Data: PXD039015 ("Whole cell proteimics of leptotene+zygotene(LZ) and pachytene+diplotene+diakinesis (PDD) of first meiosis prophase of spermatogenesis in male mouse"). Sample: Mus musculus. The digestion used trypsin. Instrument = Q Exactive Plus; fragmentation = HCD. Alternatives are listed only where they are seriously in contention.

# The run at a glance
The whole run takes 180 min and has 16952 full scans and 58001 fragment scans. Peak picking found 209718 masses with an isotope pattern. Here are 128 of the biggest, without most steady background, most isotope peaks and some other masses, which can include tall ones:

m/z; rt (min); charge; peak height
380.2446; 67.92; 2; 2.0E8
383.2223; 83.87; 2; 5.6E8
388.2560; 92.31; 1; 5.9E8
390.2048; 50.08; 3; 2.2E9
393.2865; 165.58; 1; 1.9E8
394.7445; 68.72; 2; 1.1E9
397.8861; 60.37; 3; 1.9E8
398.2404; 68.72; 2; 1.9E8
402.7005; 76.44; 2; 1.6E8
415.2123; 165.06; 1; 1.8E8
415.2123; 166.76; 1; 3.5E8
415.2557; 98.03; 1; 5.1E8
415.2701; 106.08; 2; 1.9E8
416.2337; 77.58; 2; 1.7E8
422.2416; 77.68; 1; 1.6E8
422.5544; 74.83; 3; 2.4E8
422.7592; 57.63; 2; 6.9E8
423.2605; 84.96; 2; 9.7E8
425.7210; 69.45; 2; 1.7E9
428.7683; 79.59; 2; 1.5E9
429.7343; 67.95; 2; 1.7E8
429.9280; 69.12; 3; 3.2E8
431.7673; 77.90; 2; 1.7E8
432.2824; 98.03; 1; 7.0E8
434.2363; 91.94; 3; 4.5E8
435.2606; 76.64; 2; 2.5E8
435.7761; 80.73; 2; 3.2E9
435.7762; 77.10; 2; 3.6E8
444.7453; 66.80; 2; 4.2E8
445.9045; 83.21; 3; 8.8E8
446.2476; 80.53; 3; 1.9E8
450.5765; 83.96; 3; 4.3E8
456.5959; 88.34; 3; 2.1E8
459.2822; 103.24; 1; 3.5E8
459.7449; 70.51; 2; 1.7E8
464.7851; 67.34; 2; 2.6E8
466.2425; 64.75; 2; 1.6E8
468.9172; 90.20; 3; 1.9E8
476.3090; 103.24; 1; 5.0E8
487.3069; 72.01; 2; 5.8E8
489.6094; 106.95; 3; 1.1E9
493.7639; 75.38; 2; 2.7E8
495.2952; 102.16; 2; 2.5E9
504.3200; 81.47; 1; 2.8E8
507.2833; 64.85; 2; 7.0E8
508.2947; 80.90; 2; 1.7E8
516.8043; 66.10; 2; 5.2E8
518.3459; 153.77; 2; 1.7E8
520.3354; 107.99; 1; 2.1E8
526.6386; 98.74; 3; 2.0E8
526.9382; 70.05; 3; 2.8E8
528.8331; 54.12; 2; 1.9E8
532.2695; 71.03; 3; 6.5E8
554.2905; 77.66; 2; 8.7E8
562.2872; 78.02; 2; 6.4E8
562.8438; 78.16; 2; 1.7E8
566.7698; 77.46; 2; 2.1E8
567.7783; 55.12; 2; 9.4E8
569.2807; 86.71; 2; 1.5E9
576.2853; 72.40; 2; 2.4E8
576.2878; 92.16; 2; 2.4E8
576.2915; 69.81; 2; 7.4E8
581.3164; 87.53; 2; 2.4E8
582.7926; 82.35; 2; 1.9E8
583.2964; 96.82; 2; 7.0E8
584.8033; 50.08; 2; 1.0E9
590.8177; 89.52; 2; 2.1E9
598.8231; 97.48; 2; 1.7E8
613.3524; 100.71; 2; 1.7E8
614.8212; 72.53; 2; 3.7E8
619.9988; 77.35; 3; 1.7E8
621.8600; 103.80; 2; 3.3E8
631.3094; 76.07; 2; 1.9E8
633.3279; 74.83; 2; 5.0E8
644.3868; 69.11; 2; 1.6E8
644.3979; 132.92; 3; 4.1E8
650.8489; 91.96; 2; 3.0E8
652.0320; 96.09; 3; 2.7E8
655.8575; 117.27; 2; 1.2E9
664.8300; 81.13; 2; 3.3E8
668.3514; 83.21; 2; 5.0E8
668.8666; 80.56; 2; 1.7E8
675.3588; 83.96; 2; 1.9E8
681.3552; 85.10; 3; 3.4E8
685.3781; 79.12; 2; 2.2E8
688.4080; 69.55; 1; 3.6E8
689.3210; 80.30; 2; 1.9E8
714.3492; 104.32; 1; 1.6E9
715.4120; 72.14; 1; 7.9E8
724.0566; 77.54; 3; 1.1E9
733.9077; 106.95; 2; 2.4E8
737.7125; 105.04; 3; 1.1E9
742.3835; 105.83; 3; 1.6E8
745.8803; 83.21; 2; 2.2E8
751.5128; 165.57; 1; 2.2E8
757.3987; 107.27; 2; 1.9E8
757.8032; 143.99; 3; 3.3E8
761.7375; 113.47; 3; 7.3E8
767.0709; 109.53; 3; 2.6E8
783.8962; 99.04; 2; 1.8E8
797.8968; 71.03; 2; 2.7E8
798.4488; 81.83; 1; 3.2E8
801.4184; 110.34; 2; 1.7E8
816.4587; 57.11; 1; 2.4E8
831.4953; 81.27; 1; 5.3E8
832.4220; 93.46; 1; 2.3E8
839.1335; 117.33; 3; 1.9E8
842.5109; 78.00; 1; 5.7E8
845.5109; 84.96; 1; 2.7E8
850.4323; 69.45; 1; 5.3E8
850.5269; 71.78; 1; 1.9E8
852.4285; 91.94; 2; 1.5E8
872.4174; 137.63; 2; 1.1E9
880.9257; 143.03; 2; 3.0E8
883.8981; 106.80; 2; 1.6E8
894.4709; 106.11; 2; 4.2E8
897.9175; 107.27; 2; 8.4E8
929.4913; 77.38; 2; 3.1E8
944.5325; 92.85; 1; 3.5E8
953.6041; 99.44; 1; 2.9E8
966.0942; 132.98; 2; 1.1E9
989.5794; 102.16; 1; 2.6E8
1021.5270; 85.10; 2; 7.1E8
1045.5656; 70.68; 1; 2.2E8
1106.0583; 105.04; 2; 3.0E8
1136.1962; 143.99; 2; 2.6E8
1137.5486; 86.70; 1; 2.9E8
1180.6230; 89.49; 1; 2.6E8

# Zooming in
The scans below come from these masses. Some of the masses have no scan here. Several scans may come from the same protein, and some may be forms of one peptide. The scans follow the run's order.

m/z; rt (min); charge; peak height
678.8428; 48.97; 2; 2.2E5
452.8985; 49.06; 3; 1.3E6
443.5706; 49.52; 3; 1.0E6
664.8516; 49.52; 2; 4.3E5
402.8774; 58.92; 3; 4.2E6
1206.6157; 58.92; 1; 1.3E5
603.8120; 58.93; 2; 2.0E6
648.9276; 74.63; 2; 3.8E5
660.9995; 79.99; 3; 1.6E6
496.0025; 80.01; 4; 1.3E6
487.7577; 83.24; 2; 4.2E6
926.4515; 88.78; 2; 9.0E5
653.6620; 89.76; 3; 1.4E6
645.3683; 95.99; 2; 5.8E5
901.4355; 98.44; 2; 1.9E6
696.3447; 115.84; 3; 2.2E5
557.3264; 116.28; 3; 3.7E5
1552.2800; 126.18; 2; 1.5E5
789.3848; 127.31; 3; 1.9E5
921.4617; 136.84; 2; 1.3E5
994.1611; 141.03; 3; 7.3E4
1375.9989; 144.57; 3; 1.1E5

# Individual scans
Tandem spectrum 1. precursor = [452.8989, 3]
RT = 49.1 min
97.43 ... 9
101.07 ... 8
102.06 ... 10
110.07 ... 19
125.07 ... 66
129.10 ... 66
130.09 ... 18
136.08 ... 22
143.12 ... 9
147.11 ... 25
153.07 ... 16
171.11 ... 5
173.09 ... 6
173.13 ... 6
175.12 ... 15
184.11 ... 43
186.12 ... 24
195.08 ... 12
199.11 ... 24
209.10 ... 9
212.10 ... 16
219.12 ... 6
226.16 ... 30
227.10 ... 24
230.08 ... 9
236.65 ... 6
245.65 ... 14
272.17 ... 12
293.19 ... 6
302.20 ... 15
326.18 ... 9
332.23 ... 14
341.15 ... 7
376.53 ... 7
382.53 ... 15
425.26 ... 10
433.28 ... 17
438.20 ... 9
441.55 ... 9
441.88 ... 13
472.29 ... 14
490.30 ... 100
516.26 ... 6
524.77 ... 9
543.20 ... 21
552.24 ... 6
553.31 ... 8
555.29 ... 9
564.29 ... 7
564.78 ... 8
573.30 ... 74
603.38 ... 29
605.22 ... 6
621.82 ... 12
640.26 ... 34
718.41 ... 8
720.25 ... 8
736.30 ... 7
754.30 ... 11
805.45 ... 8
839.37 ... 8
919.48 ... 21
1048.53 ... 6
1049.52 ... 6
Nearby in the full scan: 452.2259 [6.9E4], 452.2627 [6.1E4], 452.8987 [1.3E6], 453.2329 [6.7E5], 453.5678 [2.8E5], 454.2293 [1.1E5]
Marked peaks: 147.11 (y1 +K) | 332.23 (y3 +GK) | 433.28 (y4 +T) | 490.30 (y5 +G) | 245.65 (y5^2+) | 603.38 (y6 +I) | 302.20 (y6^2+) | 718.41 (y7 +D) | 805.45 (y8 +S) | 919.48 (y9 +N) | 1048.53 (y10 +E) | 524.77 (y10^2+) | 573.30 (y11^2+ +P) | 382.53 (y11^3+) | 621.82 (y12^2+ +P) | 212.10 (b2 +NP) | 438.20 (b4 +PE) | 552.24 (b5 +N) | 754.30 (b7 +SD) | 129.10 (y1-18) | 130.09 (y1-17) | 472.29 (y5-18) | 236.65 (y5-18^2+) | 293.19 (y6-18^2+) | 564.29 (y11-18^2+) | 564.78 (y11-17^2+) | 195.08 (b2-17) | 736.30 (b7-18) | 184.11 (a2) | 143.12 (int(IG-28)) | 171.11 (int(IG)) | 186.12 (int(GK)) | 199.11 (int(PE-28)) | 227.10 (int(PE)) | 341.15 (int(PEN)) | 543.20 (int(PENSD)) | 640.26 (int(PPENSD)) | 102.06 (imm(E))
Sequence: NPPENSDIGTGKK
Reliability: high, 99%
Close rivals: -
Protein: Eukaryotic translation initiation factor 5 (Eif5, P59325)

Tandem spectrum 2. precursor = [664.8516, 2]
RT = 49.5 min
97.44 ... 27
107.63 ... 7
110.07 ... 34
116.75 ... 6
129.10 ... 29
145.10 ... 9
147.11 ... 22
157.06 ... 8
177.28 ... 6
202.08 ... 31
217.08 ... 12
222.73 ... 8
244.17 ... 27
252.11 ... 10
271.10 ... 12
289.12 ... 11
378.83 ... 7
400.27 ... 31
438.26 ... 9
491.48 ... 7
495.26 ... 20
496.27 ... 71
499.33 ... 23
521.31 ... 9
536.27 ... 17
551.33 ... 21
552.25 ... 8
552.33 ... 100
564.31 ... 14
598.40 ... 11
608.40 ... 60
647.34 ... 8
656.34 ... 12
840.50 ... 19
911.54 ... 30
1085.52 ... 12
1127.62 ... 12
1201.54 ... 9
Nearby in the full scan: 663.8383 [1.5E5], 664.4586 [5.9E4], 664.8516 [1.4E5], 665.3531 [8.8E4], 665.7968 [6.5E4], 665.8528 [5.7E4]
Marked peaks: 147.11 (y1 +K) | 244.17 (y2 +P) | 400.27 (y3 +R) | 499.33 (y4 +V) | 598.40 (y5 +V) | 840.50 (y7 +NQ) | 911.54 (y8 +A) | 1127.62 (y10 +SE) | 564.31 (y10^2+) | 202.08 (b2 +SN) | 289.12 (b3 +S) | 1085.52 (b10) | 129.10 (y1-18) | 271.10 (b3-18) | 656.34 (p-17^2+)
Sequence: SNSEANQVVRPK
Reliability: high, 99%
Close rivals: -
Protein: E3 ubiquitin-protein ligase UBR3 (Ubr3, Q5U430)

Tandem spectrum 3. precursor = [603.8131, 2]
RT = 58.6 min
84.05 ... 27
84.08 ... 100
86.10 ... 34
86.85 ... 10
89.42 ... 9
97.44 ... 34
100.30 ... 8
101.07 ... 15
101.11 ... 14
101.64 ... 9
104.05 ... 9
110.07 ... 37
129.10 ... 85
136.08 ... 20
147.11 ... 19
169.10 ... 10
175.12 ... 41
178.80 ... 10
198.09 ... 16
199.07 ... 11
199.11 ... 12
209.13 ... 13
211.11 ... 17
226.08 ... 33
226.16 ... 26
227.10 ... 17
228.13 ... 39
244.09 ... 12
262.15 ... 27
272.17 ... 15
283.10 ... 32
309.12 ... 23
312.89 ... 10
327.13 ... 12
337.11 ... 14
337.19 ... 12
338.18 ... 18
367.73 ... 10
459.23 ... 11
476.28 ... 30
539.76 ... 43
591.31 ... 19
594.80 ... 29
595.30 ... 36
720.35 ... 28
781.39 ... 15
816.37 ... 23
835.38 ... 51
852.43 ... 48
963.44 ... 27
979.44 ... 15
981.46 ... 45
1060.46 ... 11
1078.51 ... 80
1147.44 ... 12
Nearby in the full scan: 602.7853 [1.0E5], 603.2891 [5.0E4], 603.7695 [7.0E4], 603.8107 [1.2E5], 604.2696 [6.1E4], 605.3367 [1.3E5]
Marked peaks: 175.12 (y1 +R) | 272.17 (y2 +P) | 781.39 (y7) | 852.43 (y8 +A) | 981.46 (y9 +E) | 1078.51 (y10 +P) | 539.76 (y10^2+) | 226.16 (b2 +KP) | 209.13 (b2-17) | 337.19 (b3-18) | 101.11 (a1) | 594.80 (p-18^2+) | 595.30 (p-17^2+) | 84.05 (imm(E-18)) | 84.08 (imm(K-17))
Sequence: KPEASSFSTPR
Reliability: high, 99%
Close rivals: -
Protein: Ribosomal L1 domain-containing protein 1 (Rsl1d1, Q8BVY0)

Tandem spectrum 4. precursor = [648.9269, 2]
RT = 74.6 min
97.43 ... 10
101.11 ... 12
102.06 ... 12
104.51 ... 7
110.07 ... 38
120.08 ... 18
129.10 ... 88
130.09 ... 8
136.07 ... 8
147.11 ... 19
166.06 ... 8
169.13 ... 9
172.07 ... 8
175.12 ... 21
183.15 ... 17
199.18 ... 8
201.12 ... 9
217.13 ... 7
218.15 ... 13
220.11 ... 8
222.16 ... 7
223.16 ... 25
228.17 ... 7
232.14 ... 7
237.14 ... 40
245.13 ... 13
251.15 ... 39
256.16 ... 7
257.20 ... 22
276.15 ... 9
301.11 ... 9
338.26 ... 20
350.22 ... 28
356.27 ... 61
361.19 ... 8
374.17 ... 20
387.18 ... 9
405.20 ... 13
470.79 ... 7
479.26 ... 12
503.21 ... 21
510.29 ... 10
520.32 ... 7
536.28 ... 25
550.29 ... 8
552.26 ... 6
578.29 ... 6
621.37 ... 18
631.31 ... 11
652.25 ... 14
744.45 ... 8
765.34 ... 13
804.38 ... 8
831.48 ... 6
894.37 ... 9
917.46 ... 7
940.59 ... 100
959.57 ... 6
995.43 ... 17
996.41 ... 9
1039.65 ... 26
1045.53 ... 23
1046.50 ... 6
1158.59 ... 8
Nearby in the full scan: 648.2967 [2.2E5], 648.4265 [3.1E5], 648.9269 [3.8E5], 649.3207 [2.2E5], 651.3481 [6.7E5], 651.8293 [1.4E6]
Marked peaks: 147.11 (y1 +K) | 218.15 (y2 +A) | 940.59 (y9) | 1039.65 (y10 +V) | 520.32 (y10^2+) | 257.20 (b2 +KK) | 356.27 (b3 +V) | 129.10 (y1-18) | 130.09 (y1-17) | 201.12 (y2-17) | 338.26 (b3-18) | 101.11 (a1)
Sequence: KKVPVSVNLLAK picked at isotope +1
Reliability: medium, 80%
Close rivals: none of these (very low, 20%)
Protein: Ribosomal L1 domain-containing protein 1 (Rsl1d1, Q8BVY0), if the peptide is right

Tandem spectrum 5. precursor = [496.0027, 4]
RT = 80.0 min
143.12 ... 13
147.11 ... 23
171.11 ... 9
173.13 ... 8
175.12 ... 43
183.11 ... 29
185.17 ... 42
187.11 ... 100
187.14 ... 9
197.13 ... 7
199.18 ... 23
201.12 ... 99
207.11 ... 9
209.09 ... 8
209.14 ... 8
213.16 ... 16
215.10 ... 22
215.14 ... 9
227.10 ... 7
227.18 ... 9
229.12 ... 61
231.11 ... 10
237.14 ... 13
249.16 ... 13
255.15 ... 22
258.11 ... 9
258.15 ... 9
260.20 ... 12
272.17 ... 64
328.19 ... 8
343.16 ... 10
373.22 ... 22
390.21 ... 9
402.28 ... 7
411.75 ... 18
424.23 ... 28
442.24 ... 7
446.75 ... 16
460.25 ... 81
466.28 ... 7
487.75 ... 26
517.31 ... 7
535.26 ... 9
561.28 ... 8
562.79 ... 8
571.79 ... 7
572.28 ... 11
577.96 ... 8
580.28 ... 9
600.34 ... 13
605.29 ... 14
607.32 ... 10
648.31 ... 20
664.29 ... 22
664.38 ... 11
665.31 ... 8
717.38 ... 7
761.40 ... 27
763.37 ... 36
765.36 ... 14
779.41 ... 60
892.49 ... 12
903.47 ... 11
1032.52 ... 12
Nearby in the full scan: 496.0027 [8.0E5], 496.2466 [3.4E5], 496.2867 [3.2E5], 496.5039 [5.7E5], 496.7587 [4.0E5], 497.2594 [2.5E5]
Marked peaks: 175.12 (y1 +R) | 272.17 (y2 +P) | 373.22 (y3 +T) | 460.25 (y4 +S) | 607.32 (y5 +F) | 215.10 (b2 +DV) | 343.16 (b3 +Q) | 903.47 (b7) | 255.15 (y2-17) | 442.24 (y4-18) | 763.37 (y7-18) | 187.11 (a2) | 561.28 (int(QEFR))
Sequence: DVQEFRKPEASSFSTPR
Reliability: high, 99%
Close rivals: -
Protein: Ribosomal L1 domain-containing protein 1 (Rsl1d1, Q8BVY0)

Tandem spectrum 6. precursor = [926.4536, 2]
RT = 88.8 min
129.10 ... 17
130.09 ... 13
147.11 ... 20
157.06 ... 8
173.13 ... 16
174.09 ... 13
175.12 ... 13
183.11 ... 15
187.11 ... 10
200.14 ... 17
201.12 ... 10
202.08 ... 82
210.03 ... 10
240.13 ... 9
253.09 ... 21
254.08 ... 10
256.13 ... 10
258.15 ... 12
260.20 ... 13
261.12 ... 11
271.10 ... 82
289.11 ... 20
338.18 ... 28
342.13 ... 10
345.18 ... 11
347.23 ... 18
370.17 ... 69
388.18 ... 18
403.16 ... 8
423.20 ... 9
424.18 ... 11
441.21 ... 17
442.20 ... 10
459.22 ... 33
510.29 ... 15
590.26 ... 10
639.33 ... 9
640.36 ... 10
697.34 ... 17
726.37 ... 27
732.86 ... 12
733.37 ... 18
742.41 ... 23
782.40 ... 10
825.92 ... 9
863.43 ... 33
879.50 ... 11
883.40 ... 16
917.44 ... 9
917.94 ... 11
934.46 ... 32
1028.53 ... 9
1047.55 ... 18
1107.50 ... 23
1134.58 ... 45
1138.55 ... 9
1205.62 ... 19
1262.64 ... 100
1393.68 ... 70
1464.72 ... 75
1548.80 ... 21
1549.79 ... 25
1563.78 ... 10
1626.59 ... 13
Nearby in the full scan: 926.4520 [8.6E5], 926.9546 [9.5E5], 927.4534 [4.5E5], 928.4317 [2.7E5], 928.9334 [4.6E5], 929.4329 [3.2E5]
Marked peaks: 147.11 (y1 +K) | 260.20 (y2 +L) | 347.23 (y3 +S) | 510.29 (y4 +Y) | 639.33 (y5 +E) | 726.37 (y6 +S) | 863.43 (y7 +H) | 934.46 (y8 +A) | 1047.55 (y9 +L) | 1134.58 (y10 +S) | 1205.62 (y11 +A) | 1262.64 (y12 +G) | 1393.68 (y13 +M) | 697.34 (y13^2+) | 1464.72 (y14 +A) | 732.86 (y14^2+) | 1563.78 (y15 +V) | 782.40 (y15^2+) | 825.92 (y16^2+ +S) | 202.08 (b2 +NS) | 289.11 (b3 +S) | 388.18 (b4 +V) | 459.22 (b5 +A) | 590.26 (b6 +M) | 129.10 (y1-18) | 130.09 (y1-17) | 271.10 (b3-18) | 370.17 (b4-18) | 441.21 (b5-18) | 442.20 (b5-17) | 174.09 (a2) | 261.12 (a3) | 917.44 (p-18^2+) | 917.94 (p-17^2+) | 173.13 (int(SL-28)) | 183.11 (int(SL-18)) | 187.11 (int(SV)) | 201.12 (int(SL)) | 240.13 (int(SVA-18)) | 258.15 (int(SVA)) | 345.18 (int(SSVA)) | 733.37 (y14^2+ isotope)
Sequence: NSSVAMGASLAHSEYSLK
Reliability: high, 99%
Close rivals: -
Protein: Copper homeostasis protein cutC homolog (Cutc, Q9D8X1)

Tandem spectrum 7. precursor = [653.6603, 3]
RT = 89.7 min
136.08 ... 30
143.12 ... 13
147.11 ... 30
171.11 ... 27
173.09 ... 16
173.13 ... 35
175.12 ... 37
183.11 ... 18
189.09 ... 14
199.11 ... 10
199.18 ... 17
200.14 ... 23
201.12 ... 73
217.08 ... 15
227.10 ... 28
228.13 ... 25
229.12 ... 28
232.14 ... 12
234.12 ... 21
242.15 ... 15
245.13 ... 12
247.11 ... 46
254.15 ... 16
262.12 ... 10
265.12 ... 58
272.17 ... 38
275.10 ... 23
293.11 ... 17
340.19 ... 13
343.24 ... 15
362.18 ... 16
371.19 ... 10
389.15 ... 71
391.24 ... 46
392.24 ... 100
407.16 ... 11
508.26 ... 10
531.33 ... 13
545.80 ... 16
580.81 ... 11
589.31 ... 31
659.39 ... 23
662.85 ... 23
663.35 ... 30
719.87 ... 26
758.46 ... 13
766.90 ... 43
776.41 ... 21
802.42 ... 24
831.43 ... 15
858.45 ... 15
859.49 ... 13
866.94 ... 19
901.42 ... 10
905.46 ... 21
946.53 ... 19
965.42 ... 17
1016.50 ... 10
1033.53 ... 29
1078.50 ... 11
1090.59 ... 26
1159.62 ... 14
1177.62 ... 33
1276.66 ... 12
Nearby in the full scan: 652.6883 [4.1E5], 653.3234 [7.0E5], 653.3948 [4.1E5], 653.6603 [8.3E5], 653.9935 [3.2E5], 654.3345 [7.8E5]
Marked peaks: 175.12 (y1 +R) | 531.33 (y4 +EVK) | 659.39 (y5 +Q) | 758.46 (y6 +V) | 859.49 (y7 +T) | 946.53 (y8 +S) | 1090.59 (y10 +GS) | 545.80 (y10^2+) | 1177.62 (y11 +S) | 589.31 (y11^2+) | 662.85 (y12^2+ +F) | 719.87 (y13^2+ +N) | 776.41 (y14^2+ +L) | 293.11 (b2 +EY) | 407.16 (b3 +N) | 1159.62 (y11-18) | 275.10 (b2-18) | 389.15 (b3-18) | 265.12 (a2) | 136.08 (imm(Y)) | 663.35 (y12^2+ isotope)
Sequence: EYNLNFSGSSTVQEVKR picked at isotope +1
Reliability: high, 99%
Close rivals: -
Protein: FAS-associated factor 1 (Faf1, P54731)

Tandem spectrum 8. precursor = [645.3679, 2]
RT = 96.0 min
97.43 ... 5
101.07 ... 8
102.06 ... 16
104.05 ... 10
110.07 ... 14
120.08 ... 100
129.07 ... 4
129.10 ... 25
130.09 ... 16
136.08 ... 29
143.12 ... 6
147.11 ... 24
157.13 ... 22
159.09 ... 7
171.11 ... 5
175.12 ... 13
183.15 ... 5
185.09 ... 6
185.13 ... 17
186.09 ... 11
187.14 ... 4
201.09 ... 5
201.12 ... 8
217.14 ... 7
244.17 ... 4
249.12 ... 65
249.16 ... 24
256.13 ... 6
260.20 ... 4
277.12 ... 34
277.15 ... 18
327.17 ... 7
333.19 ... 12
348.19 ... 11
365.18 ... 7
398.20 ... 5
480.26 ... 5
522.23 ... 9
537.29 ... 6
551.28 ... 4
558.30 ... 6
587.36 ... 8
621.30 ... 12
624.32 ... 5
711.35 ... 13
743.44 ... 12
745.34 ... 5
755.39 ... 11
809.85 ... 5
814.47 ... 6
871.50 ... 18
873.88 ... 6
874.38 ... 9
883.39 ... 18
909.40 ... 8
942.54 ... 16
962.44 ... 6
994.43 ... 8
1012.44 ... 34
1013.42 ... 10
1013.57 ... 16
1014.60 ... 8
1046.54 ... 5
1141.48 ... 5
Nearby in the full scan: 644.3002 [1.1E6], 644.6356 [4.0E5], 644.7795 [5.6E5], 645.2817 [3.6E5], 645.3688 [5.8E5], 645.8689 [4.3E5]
Marked peaks: 175.12 (y1 +R) | 587.36 (y5) | 743.44 (y7 +GV) | 814.47 (y8 +A) | 871.50 (y9 +G) | 942.54 (y10 +A) | 1013.57 (y11 +A) | 277.15 (b2 +LY) | 348.19 (b3 +A) | 249.16 (a2) | 102.06 (imm(E)) | 136.08 (imm(Y))
Sequence: LYAAGAGVLVAER
Reliability: high, 99%
Close rivals: -
Protein: NF-kappa-B inhibitor beta (Nfkbib, Q60778)

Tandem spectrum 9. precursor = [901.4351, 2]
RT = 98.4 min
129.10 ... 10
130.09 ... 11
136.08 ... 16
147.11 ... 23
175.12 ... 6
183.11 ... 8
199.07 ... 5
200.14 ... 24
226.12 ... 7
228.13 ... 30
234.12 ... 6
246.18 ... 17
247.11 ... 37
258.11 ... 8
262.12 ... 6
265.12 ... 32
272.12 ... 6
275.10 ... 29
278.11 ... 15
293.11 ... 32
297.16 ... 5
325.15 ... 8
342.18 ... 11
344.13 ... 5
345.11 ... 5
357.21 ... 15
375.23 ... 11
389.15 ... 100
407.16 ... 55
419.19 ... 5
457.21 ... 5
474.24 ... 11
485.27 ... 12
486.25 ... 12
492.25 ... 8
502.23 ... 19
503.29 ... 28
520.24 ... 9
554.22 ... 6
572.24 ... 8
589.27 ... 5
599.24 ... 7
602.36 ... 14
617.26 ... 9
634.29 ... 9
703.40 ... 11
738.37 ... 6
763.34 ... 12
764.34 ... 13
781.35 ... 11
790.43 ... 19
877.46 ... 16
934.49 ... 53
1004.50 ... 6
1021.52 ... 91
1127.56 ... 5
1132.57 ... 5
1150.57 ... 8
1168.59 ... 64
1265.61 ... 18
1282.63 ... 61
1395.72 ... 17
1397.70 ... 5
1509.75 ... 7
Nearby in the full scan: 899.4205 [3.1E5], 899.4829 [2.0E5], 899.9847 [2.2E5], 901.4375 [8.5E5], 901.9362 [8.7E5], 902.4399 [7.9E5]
Marked peaks: 147.11 (y1 +K) | 246.18 (y2 +V) | 375.23 (y3 +E) | 503.29 (y4 +Q) | 602.36 (y5 +V) | 703.40 (y6 +T) | 790.43 (y7 +S) | 877.46 (y8 +S) | 934.49 (y9 +G) | 1021.52 (y10 +S) | 1168.59 (y11 +F) | 1282.63 (y12 +N) | 1395.72 (y13 +L) | 1509.75 (y14 +N) | 293.11 (b2 +EY) | 407.16 (b3 +N) | 520.24 (b4 +L) | 634.29 (b5 +N) | 781.35 (b6 +F) | 129.10 (y1-18) | 130.09 (y1-17) | 357.21 (y3-18) | 485.27 (y4-18) | 486.25 (y4-17) | 1150.57 (y11-18) | 1265.61 (y12-17) | 275.10 (b2-18) | 389.15 (b3-18) | 502.23 (b4-18) | 617.26 (b5-17) | 763.34 (b6-18) | 265.12 (a2) | 492.25 (a4) | 200.14 (int(NL-28)) | 228.13 (int(NL)) | 234.12 (int(NF-28)) | 258.11 (int(QE)) | 262.12 (int(NF)) | 278.11 (int(YN)) | 342.18 (int(NLN)) | 136.08 (imm(Y))
Sequence: EYNLNFSGSSTVQEVK
Reliability: high, 99%
Close rivals: -
Protein: FAS-associated factor 1 (Faf1, P54731)

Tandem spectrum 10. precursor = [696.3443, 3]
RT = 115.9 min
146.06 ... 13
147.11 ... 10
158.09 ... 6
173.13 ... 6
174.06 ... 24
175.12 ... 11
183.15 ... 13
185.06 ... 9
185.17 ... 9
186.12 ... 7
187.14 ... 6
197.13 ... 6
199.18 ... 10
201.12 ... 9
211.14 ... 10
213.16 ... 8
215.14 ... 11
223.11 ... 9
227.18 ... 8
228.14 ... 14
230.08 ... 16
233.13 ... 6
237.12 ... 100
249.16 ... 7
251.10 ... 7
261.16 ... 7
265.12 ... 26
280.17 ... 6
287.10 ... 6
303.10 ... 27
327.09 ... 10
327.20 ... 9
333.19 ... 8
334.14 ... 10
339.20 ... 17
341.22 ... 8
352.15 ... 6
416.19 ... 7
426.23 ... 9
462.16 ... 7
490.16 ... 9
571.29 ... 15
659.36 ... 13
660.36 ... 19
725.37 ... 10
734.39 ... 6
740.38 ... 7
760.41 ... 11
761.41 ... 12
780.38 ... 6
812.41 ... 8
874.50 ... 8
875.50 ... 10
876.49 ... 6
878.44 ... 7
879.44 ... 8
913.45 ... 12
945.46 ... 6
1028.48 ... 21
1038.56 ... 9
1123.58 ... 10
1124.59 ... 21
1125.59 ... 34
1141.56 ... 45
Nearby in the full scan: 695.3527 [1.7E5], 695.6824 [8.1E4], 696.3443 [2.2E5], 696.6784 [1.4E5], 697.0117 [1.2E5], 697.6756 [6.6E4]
Marked peaks: 175.12 (y1 +R) | 725.37 (y6) | 812.41 (y7 +S) | 913.45 (y8 +T) | 1028.48 (y9 +D) | 1141.56 (y10 +L) | 571.29 (y10^2+) | 734.39 (y13^2+ +LNV) | 230.08 (b2 +DN) | 287.10 (b3 +G) | 158.09 (y1-17) | 327.09 (b4-17) | 490.16 (b5-17) | 327.20 (int(LNV)) | 341.22 (int(ILN))
Sequence: DNGGYILNVLDTSGQDIHR
Reliability: high, 99%
Close rivals: -
Protein: GTPase ERas (Eras, Q7TN89)

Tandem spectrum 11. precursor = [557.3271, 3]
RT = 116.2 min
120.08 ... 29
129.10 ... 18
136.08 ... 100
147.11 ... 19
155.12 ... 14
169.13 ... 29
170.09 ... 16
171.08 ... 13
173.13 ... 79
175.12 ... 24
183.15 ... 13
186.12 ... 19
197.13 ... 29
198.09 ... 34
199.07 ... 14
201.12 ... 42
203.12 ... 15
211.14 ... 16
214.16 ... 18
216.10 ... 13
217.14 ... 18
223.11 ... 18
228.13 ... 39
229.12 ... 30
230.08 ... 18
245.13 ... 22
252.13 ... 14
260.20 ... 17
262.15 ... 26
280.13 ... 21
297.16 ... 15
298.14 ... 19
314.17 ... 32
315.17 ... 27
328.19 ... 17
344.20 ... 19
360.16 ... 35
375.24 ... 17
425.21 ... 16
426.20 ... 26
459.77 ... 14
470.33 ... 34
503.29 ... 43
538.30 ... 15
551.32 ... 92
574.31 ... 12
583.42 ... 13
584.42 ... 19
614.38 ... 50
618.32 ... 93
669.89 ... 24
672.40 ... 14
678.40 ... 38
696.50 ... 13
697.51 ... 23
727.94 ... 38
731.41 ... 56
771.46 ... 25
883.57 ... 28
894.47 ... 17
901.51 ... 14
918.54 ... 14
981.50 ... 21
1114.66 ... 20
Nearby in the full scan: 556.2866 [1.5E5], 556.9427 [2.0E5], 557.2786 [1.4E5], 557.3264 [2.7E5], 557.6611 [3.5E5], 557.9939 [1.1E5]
Marked peaks: 175.12 (y1 +R) | 672.40 (y5) | 771.46 (y6 +V) | 918.54 (y7 +F) | 459.77 (y7^2+) | 1114.66 (y9 +PV) | 614.38 (y10^2+ +I) | 678.40 (y11^2+ +Q) | 727.94 (y12^2+ +V) | 216.10 (b2 +QS) | 315.17 (b3 +V) | 328.19 (y5-17^2+) | 901.51 (y7-17) | 669.89 (y11-17^2+) | 198.09 (b2-18) | 199.07 (b2-17) | 297.16 (b3-18) | 298.14 (b3-17) | 425.21 (b4-18) | 426.20 (b4-17) | 538.30 (b5-18) | 551.32 (p-18^3+) | 344.20 (int(PVF)) | 120.08 (imm(F))
Sequence: QSVQIPVFVMIRPR
Reliability: high, 99%
Close rivals: -
Protein: Copper homeostasis protein cutC homolog (Cutc, Q9D8X1)

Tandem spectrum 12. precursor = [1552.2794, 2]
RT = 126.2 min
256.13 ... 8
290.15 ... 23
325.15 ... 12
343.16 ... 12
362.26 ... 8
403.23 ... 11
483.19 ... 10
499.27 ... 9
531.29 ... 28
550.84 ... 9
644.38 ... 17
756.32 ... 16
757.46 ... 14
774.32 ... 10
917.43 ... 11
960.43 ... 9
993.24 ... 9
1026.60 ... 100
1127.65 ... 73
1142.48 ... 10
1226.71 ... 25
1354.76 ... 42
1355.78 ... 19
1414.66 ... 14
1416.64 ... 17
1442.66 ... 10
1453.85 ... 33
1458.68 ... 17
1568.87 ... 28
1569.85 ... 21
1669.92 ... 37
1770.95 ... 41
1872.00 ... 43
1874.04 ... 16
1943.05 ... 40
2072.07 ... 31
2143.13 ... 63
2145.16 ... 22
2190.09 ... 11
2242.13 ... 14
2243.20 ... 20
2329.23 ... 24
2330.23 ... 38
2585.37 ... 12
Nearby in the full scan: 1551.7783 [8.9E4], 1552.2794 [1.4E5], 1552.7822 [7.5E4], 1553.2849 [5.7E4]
Marked peaks: 290.15 (y2 +DR) | 403.23 (y3 +L) | 531.29 (y4 +Q) | 644.38 (y5 +L) | 757.46 (y6 +L) | 1026.60 (y9 +PTA) | 1127.65 (y10 +T) | 1226.71 (y11 +V) | 1354.76 (y12 +Q) | 1453.85 (y13 +V) | 1568.87 (y14 +D) | 1669.92 (y15 +T) | 1770.95 (y16 +T) | 1872.00 (y17 +T) | 1943.05 (y18 +A) | 2072.07 (y19 +E) | 2143.13 (y20 +A) | 2329.23 (y22 +SV) | 774.32 (b9) | 960.43 (b11 +SV) | 756.32 (b9-18) | 1142.48 (b13-18) | 256.13 (int(PSA)) | 343.16 (int(DVQ)) | 2330.23 (y22 isotope)
Sequence: GSASESPSASVAEATTTDVQVTPTALLQLDR picked at isotope +1
Reliability: high, 99%
Close rivals: -
Protein: Ribosomal L1 domain-containing protein 1 (Rsl1d1, Q8BVY0)

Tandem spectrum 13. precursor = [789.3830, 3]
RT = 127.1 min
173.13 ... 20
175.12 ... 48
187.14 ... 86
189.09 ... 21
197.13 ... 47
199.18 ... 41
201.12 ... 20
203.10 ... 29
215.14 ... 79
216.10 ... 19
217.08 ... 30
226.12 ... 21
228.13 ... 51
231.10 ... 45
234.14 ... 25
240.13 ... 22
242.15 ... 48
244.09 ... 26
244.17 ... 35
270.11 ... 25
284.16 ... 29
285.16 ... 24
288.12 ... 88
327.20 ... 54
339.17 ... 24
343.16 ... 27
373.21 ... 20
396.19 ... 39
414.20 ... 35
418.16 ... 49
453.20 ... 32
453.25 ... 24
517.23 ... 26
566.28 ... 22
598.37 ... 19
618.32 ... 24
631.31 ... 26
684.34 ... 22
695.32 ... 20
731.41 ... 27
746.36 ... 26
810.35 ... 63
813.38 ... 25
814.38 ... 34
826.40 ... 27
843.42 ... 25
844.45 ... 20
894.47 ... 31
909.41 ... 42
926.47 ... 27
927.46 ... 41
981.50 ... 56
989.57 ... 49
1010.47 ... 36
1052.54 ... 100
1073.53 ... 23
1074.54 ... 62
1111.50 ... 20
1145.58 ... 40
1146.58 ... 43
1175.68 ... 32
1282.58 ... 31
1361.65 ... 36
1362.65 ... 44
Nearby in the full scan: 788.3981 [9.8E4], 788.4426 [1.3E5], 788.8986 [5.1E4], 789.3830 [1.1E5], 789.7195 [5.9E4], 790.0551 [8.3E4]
Marked peaks: 175.12 (y1 +R) | 453.20 (y3 +MM[Oxidation]) | 566.28 (y4 +L) | 695.32 (y5 +E) | 810.35 (y6 +D) | 909.41 (y7 +V) | 1010.47 (y8 +T) | 1111.50 (y9 +T) | 1282.58 (y11 +GN) | 418.16 (b4) | 517.23 (b5 +V) | 843.42 (b8 +LNV) | 826.40 (b8-17)
Sequence: SSNEVLNVIQGNTTVDELMM[Oxidation]R
Reliability: low, 50%
Close rivals: SSNEVLNVIQGNTTVDELM[Oxidation]MR (low, 45%)
Same sequence; the site is what is uncertain.
Protein: FAS-associated factor 1 (Faf1, P54731)

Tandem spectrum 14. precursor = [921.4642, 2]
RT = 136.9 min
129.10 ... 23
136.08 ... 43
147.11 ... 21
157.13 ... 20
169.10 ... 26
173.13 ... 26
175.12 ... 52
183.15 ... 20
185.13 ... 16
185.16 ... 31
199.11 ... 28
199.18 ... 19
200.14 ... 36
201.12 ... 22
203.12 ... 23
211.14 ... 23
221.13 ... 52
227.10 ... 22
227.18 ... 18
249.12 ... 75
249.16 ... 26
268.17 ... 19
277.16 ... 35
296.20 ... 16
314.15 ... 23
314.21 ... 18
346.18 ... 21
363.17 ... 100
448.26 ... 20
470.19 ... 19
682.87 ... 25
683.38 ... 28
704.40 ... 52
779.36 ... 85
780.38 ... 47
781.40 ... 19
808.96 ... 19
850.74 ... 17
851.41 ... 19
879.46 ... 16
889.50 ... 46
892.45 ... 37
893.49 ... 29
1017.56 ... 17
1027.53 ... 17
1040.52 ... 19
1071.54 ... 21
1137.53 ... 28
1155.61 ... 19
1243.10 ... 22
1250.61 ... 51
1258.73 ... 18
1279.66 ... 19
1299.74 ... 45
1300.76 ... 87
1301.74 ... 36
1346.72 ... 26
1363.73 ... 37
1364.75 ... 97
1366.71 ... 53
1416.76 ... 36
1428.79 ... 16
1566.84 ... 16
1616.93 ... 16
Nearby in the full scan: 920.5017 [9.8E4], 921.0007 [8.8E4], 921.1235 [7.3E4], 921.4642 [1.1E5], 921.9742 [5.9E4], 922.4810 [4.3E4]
Marked peaks: 147.11 (y1 +K) | 779.36 (y6) | 892.45 (y7 +L) | 1137.53 (y9 +NM) | 1250.61 (y10 +L) | 129.10 (y1-18) | 314.15 (b3-18) | 203.12 (a2) | 136.08 (imm(Y))
Sequence: MVTFLLNMLPDQEYK
Reliability: fairly high, 90%
Close rivals: -
Protein: E3 ubiquitin-protein ligase UBR3 (Ubr3, Q5U430)

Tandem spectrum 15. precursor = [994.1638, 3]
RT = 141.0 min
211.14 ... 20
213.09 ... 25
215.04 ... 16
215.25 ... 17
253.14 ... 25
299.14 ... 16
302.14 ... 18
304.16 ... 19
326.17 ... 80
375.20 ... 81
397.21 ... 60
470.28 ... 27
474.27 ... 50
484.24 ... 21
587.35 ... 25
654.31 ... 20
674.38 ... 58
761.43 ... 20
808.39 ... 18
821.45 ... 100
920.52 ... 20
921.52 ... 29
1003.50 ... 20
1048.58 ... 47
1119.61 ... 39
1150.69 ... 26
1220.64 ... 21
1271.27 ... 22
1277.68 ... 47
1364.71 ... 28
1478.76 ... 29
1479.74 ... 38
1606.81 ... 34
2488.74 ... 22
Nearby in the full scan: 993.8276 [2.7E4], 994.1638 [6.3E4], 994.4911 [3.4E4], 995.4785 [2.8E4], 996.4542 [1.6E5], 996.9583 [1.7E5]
Marked peaks: 304.16 (y2 +ER) | 375.20 (y3 +A) | 474.27 (y4 +V) | 587.35 (y5 +L) | 674.38 (y6 +S) | 821.45 (y7 +F) | 920.52 (y8 +V) | 1048.58 (y9 +Q) | 1119.61 (y10 +A) | 1277.68 (y12 +GT) | 1364.71 (y13 +S) | 1478.76 (y14 +N) | 1606.81 (y15 +Q) | 213.09 (b2 +DP) | 326.17 (b3 +L) | 397.21 (b4 +A) | 484.24 (b5 +S) | 654.31 (b7-18) | 211.14 (int(PL)) | 921.52 (y8 isotope)
Sequence: DPLASTSSDALDSLQNSGTAQVFSLVAER picked at isotope +1
Reliability: high, 98%
Close rivals: -
Protein: E3 ubiquitin-protein ligase UBR3 (Ubr3, Q5U430)

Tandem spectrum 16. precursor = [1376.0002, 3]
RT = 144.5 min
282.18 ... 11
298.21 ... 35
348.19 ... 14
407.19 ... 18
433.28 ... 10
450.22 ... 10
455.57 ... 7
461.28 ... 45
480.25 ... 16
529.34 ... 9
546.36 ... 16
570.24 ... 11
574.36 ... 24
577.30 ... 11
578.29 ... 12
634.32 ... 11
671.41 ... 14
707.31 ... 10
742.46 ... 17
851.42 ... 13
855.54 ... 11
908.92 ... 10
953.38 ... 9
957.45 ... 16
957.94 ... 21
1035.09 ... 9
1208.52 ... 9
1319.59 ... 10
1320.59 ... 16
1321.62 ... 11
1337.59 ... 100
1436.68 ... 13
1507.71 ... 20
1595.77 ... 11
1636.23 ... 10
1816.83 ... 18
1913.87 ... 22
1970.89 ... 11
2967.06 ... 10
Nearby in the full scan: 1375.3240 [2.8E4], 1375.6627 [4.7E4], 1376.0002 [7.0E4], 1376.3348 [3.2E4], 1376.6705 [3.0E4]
Marked peaks: 450.22 (y4) | 707.31 (y7 +EGA) | 953.38 (y9 +MD) | 1337.59 (y13) | 1436.68 (y14 +V) | 1507.71 (y15 +A) | 1816.83 (y18 +PPD) | 908.92 (y18^2+) | 1913.87 (y19 +P) | 957.45 (y19^2+) | 1970.89 (y20 +G) | 298.21 (b3 +ALL) | 461.28 (b4 +Y) | 574.36 (b5 +L) | 671.41 (b6 +P) | 855.54 (b8 +IA) | 1319.59 (y13-18) | 433.28 (a4) | 546.36 (a5) | 282.18 (int(PIA)) | 407.19 (int(PPPD)) | 480.25 (int(PPDAV)) | 570.24 (int(PEVED)) | 577.30 (int(PPPDAV)) | 957.94 (y19^2+ isotope) | 1320.59 (y13-18 isotope)
Sequence: ALLYLPIAPEVEDPEENPYGPPPDAVPSSLMDEGASSEK picked at isotope +2
Reliability: fairly high, 85%
Close rivals: none of these (very low, 15%)
Protein: Retinoblastoma-binding protein 5 (Rbbp5, Q8BX09)

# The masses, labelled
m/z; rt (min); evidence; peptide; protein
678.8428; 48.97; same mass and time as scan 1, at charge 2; NPPENSDIGTGKK; Eif5
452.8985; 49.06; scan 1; NPPENSDIGTGKK; Eif5
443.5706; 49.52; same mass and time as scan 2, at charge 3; SNSEANQVVRPK; Ubr3
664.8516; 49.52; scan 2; SNSEANQVVRPK; Ubr3
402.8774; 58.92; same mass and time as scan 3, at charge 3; KPEASSFSTPR; Rsl1d1
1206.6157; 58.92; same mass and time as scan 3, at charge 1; KPEASSFSTPR; Rsl1d1
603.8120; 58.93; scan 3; KPEASSFSTPR; Rsl1d1
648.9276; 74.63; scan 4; KKVPVSVNLLAK picked at isotope +1 (uncertain); Rsl1d1, if the peptide is right
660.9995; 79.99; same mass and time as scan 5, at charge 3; DVQEFRKPEASSFSTPR; Rsl1d1
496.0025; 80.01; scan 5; DVQEFRKPEASSFSTPR; Rsl1d1
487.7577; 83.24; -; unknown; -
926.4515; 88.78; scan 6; NSSVAMGASLAHSEYSLK; Cutc
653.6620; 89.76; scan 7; EYNLNFSGSSTVQEVKR picked at isotope +1; Faf1
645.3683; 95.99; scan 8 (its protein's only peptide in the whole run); LYAAGAGVLVAER; Nfkbib (rests on one peptide)
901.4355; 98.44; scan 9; EYNLNFSGSSTVQEVK; Faf1
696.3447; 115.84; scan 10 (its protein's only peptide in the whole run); DNGGYILNVLDTSGQDIHR; Eras (rests on one peptide)
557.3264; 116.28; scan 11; QSVQIPVFVMIRPR; Cutc
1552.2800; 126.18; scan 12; GSASESPSASVAEATTTDVQVTPTALLQLDR picked at isotope +1; Rsl1d1
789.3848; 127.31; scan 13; SSNEVLNVIQGNTTVDELMM[Oxidation]R (site uncertain); Faf1
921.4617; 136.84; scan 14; MVTFLLNMLPDQEYK; Ubr3
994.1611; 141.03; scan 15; DPLASTSSDALDSLQNSGTAQVFSLVAER picked at isotope +1; Ubr3
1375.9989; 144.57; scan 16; ALLYLPIAPEVEDPEENPYGPPPDAVPSSLMDEGASSEK picked at isotope +2; Rbbp5

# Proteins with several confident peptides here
- Scans 2, 14 and 15: 3 peptides of E3 ubiquitin-protein ligase UBR3 (Ubr3, Q5U430). These scans cover residues 398-412, 1014-1042 and 1053-1064 of its 1889 residues.
- Scans 3, 5 and 12: 3 peptides of Ribosomal L1 domain-containing protein 1 (Rsl1d1, Q8BVY0). These scans cover residues 3-33 and 415-431 of its 452 residues. Scan 4 may belong here too.
- Scans 6 and 11: 2 peptides of Copper homeostasis protein cutC homolog (Cutc, Q9D8X1). These scans cover residues 71-84 and 236-253 of its 272 residues.
- Scans 7, 9 and 13: 3 peptides of FAS-associated factor 1 (Faf1, P54731). These scans cover residues 205-221 and 458-478 of its 649 residues.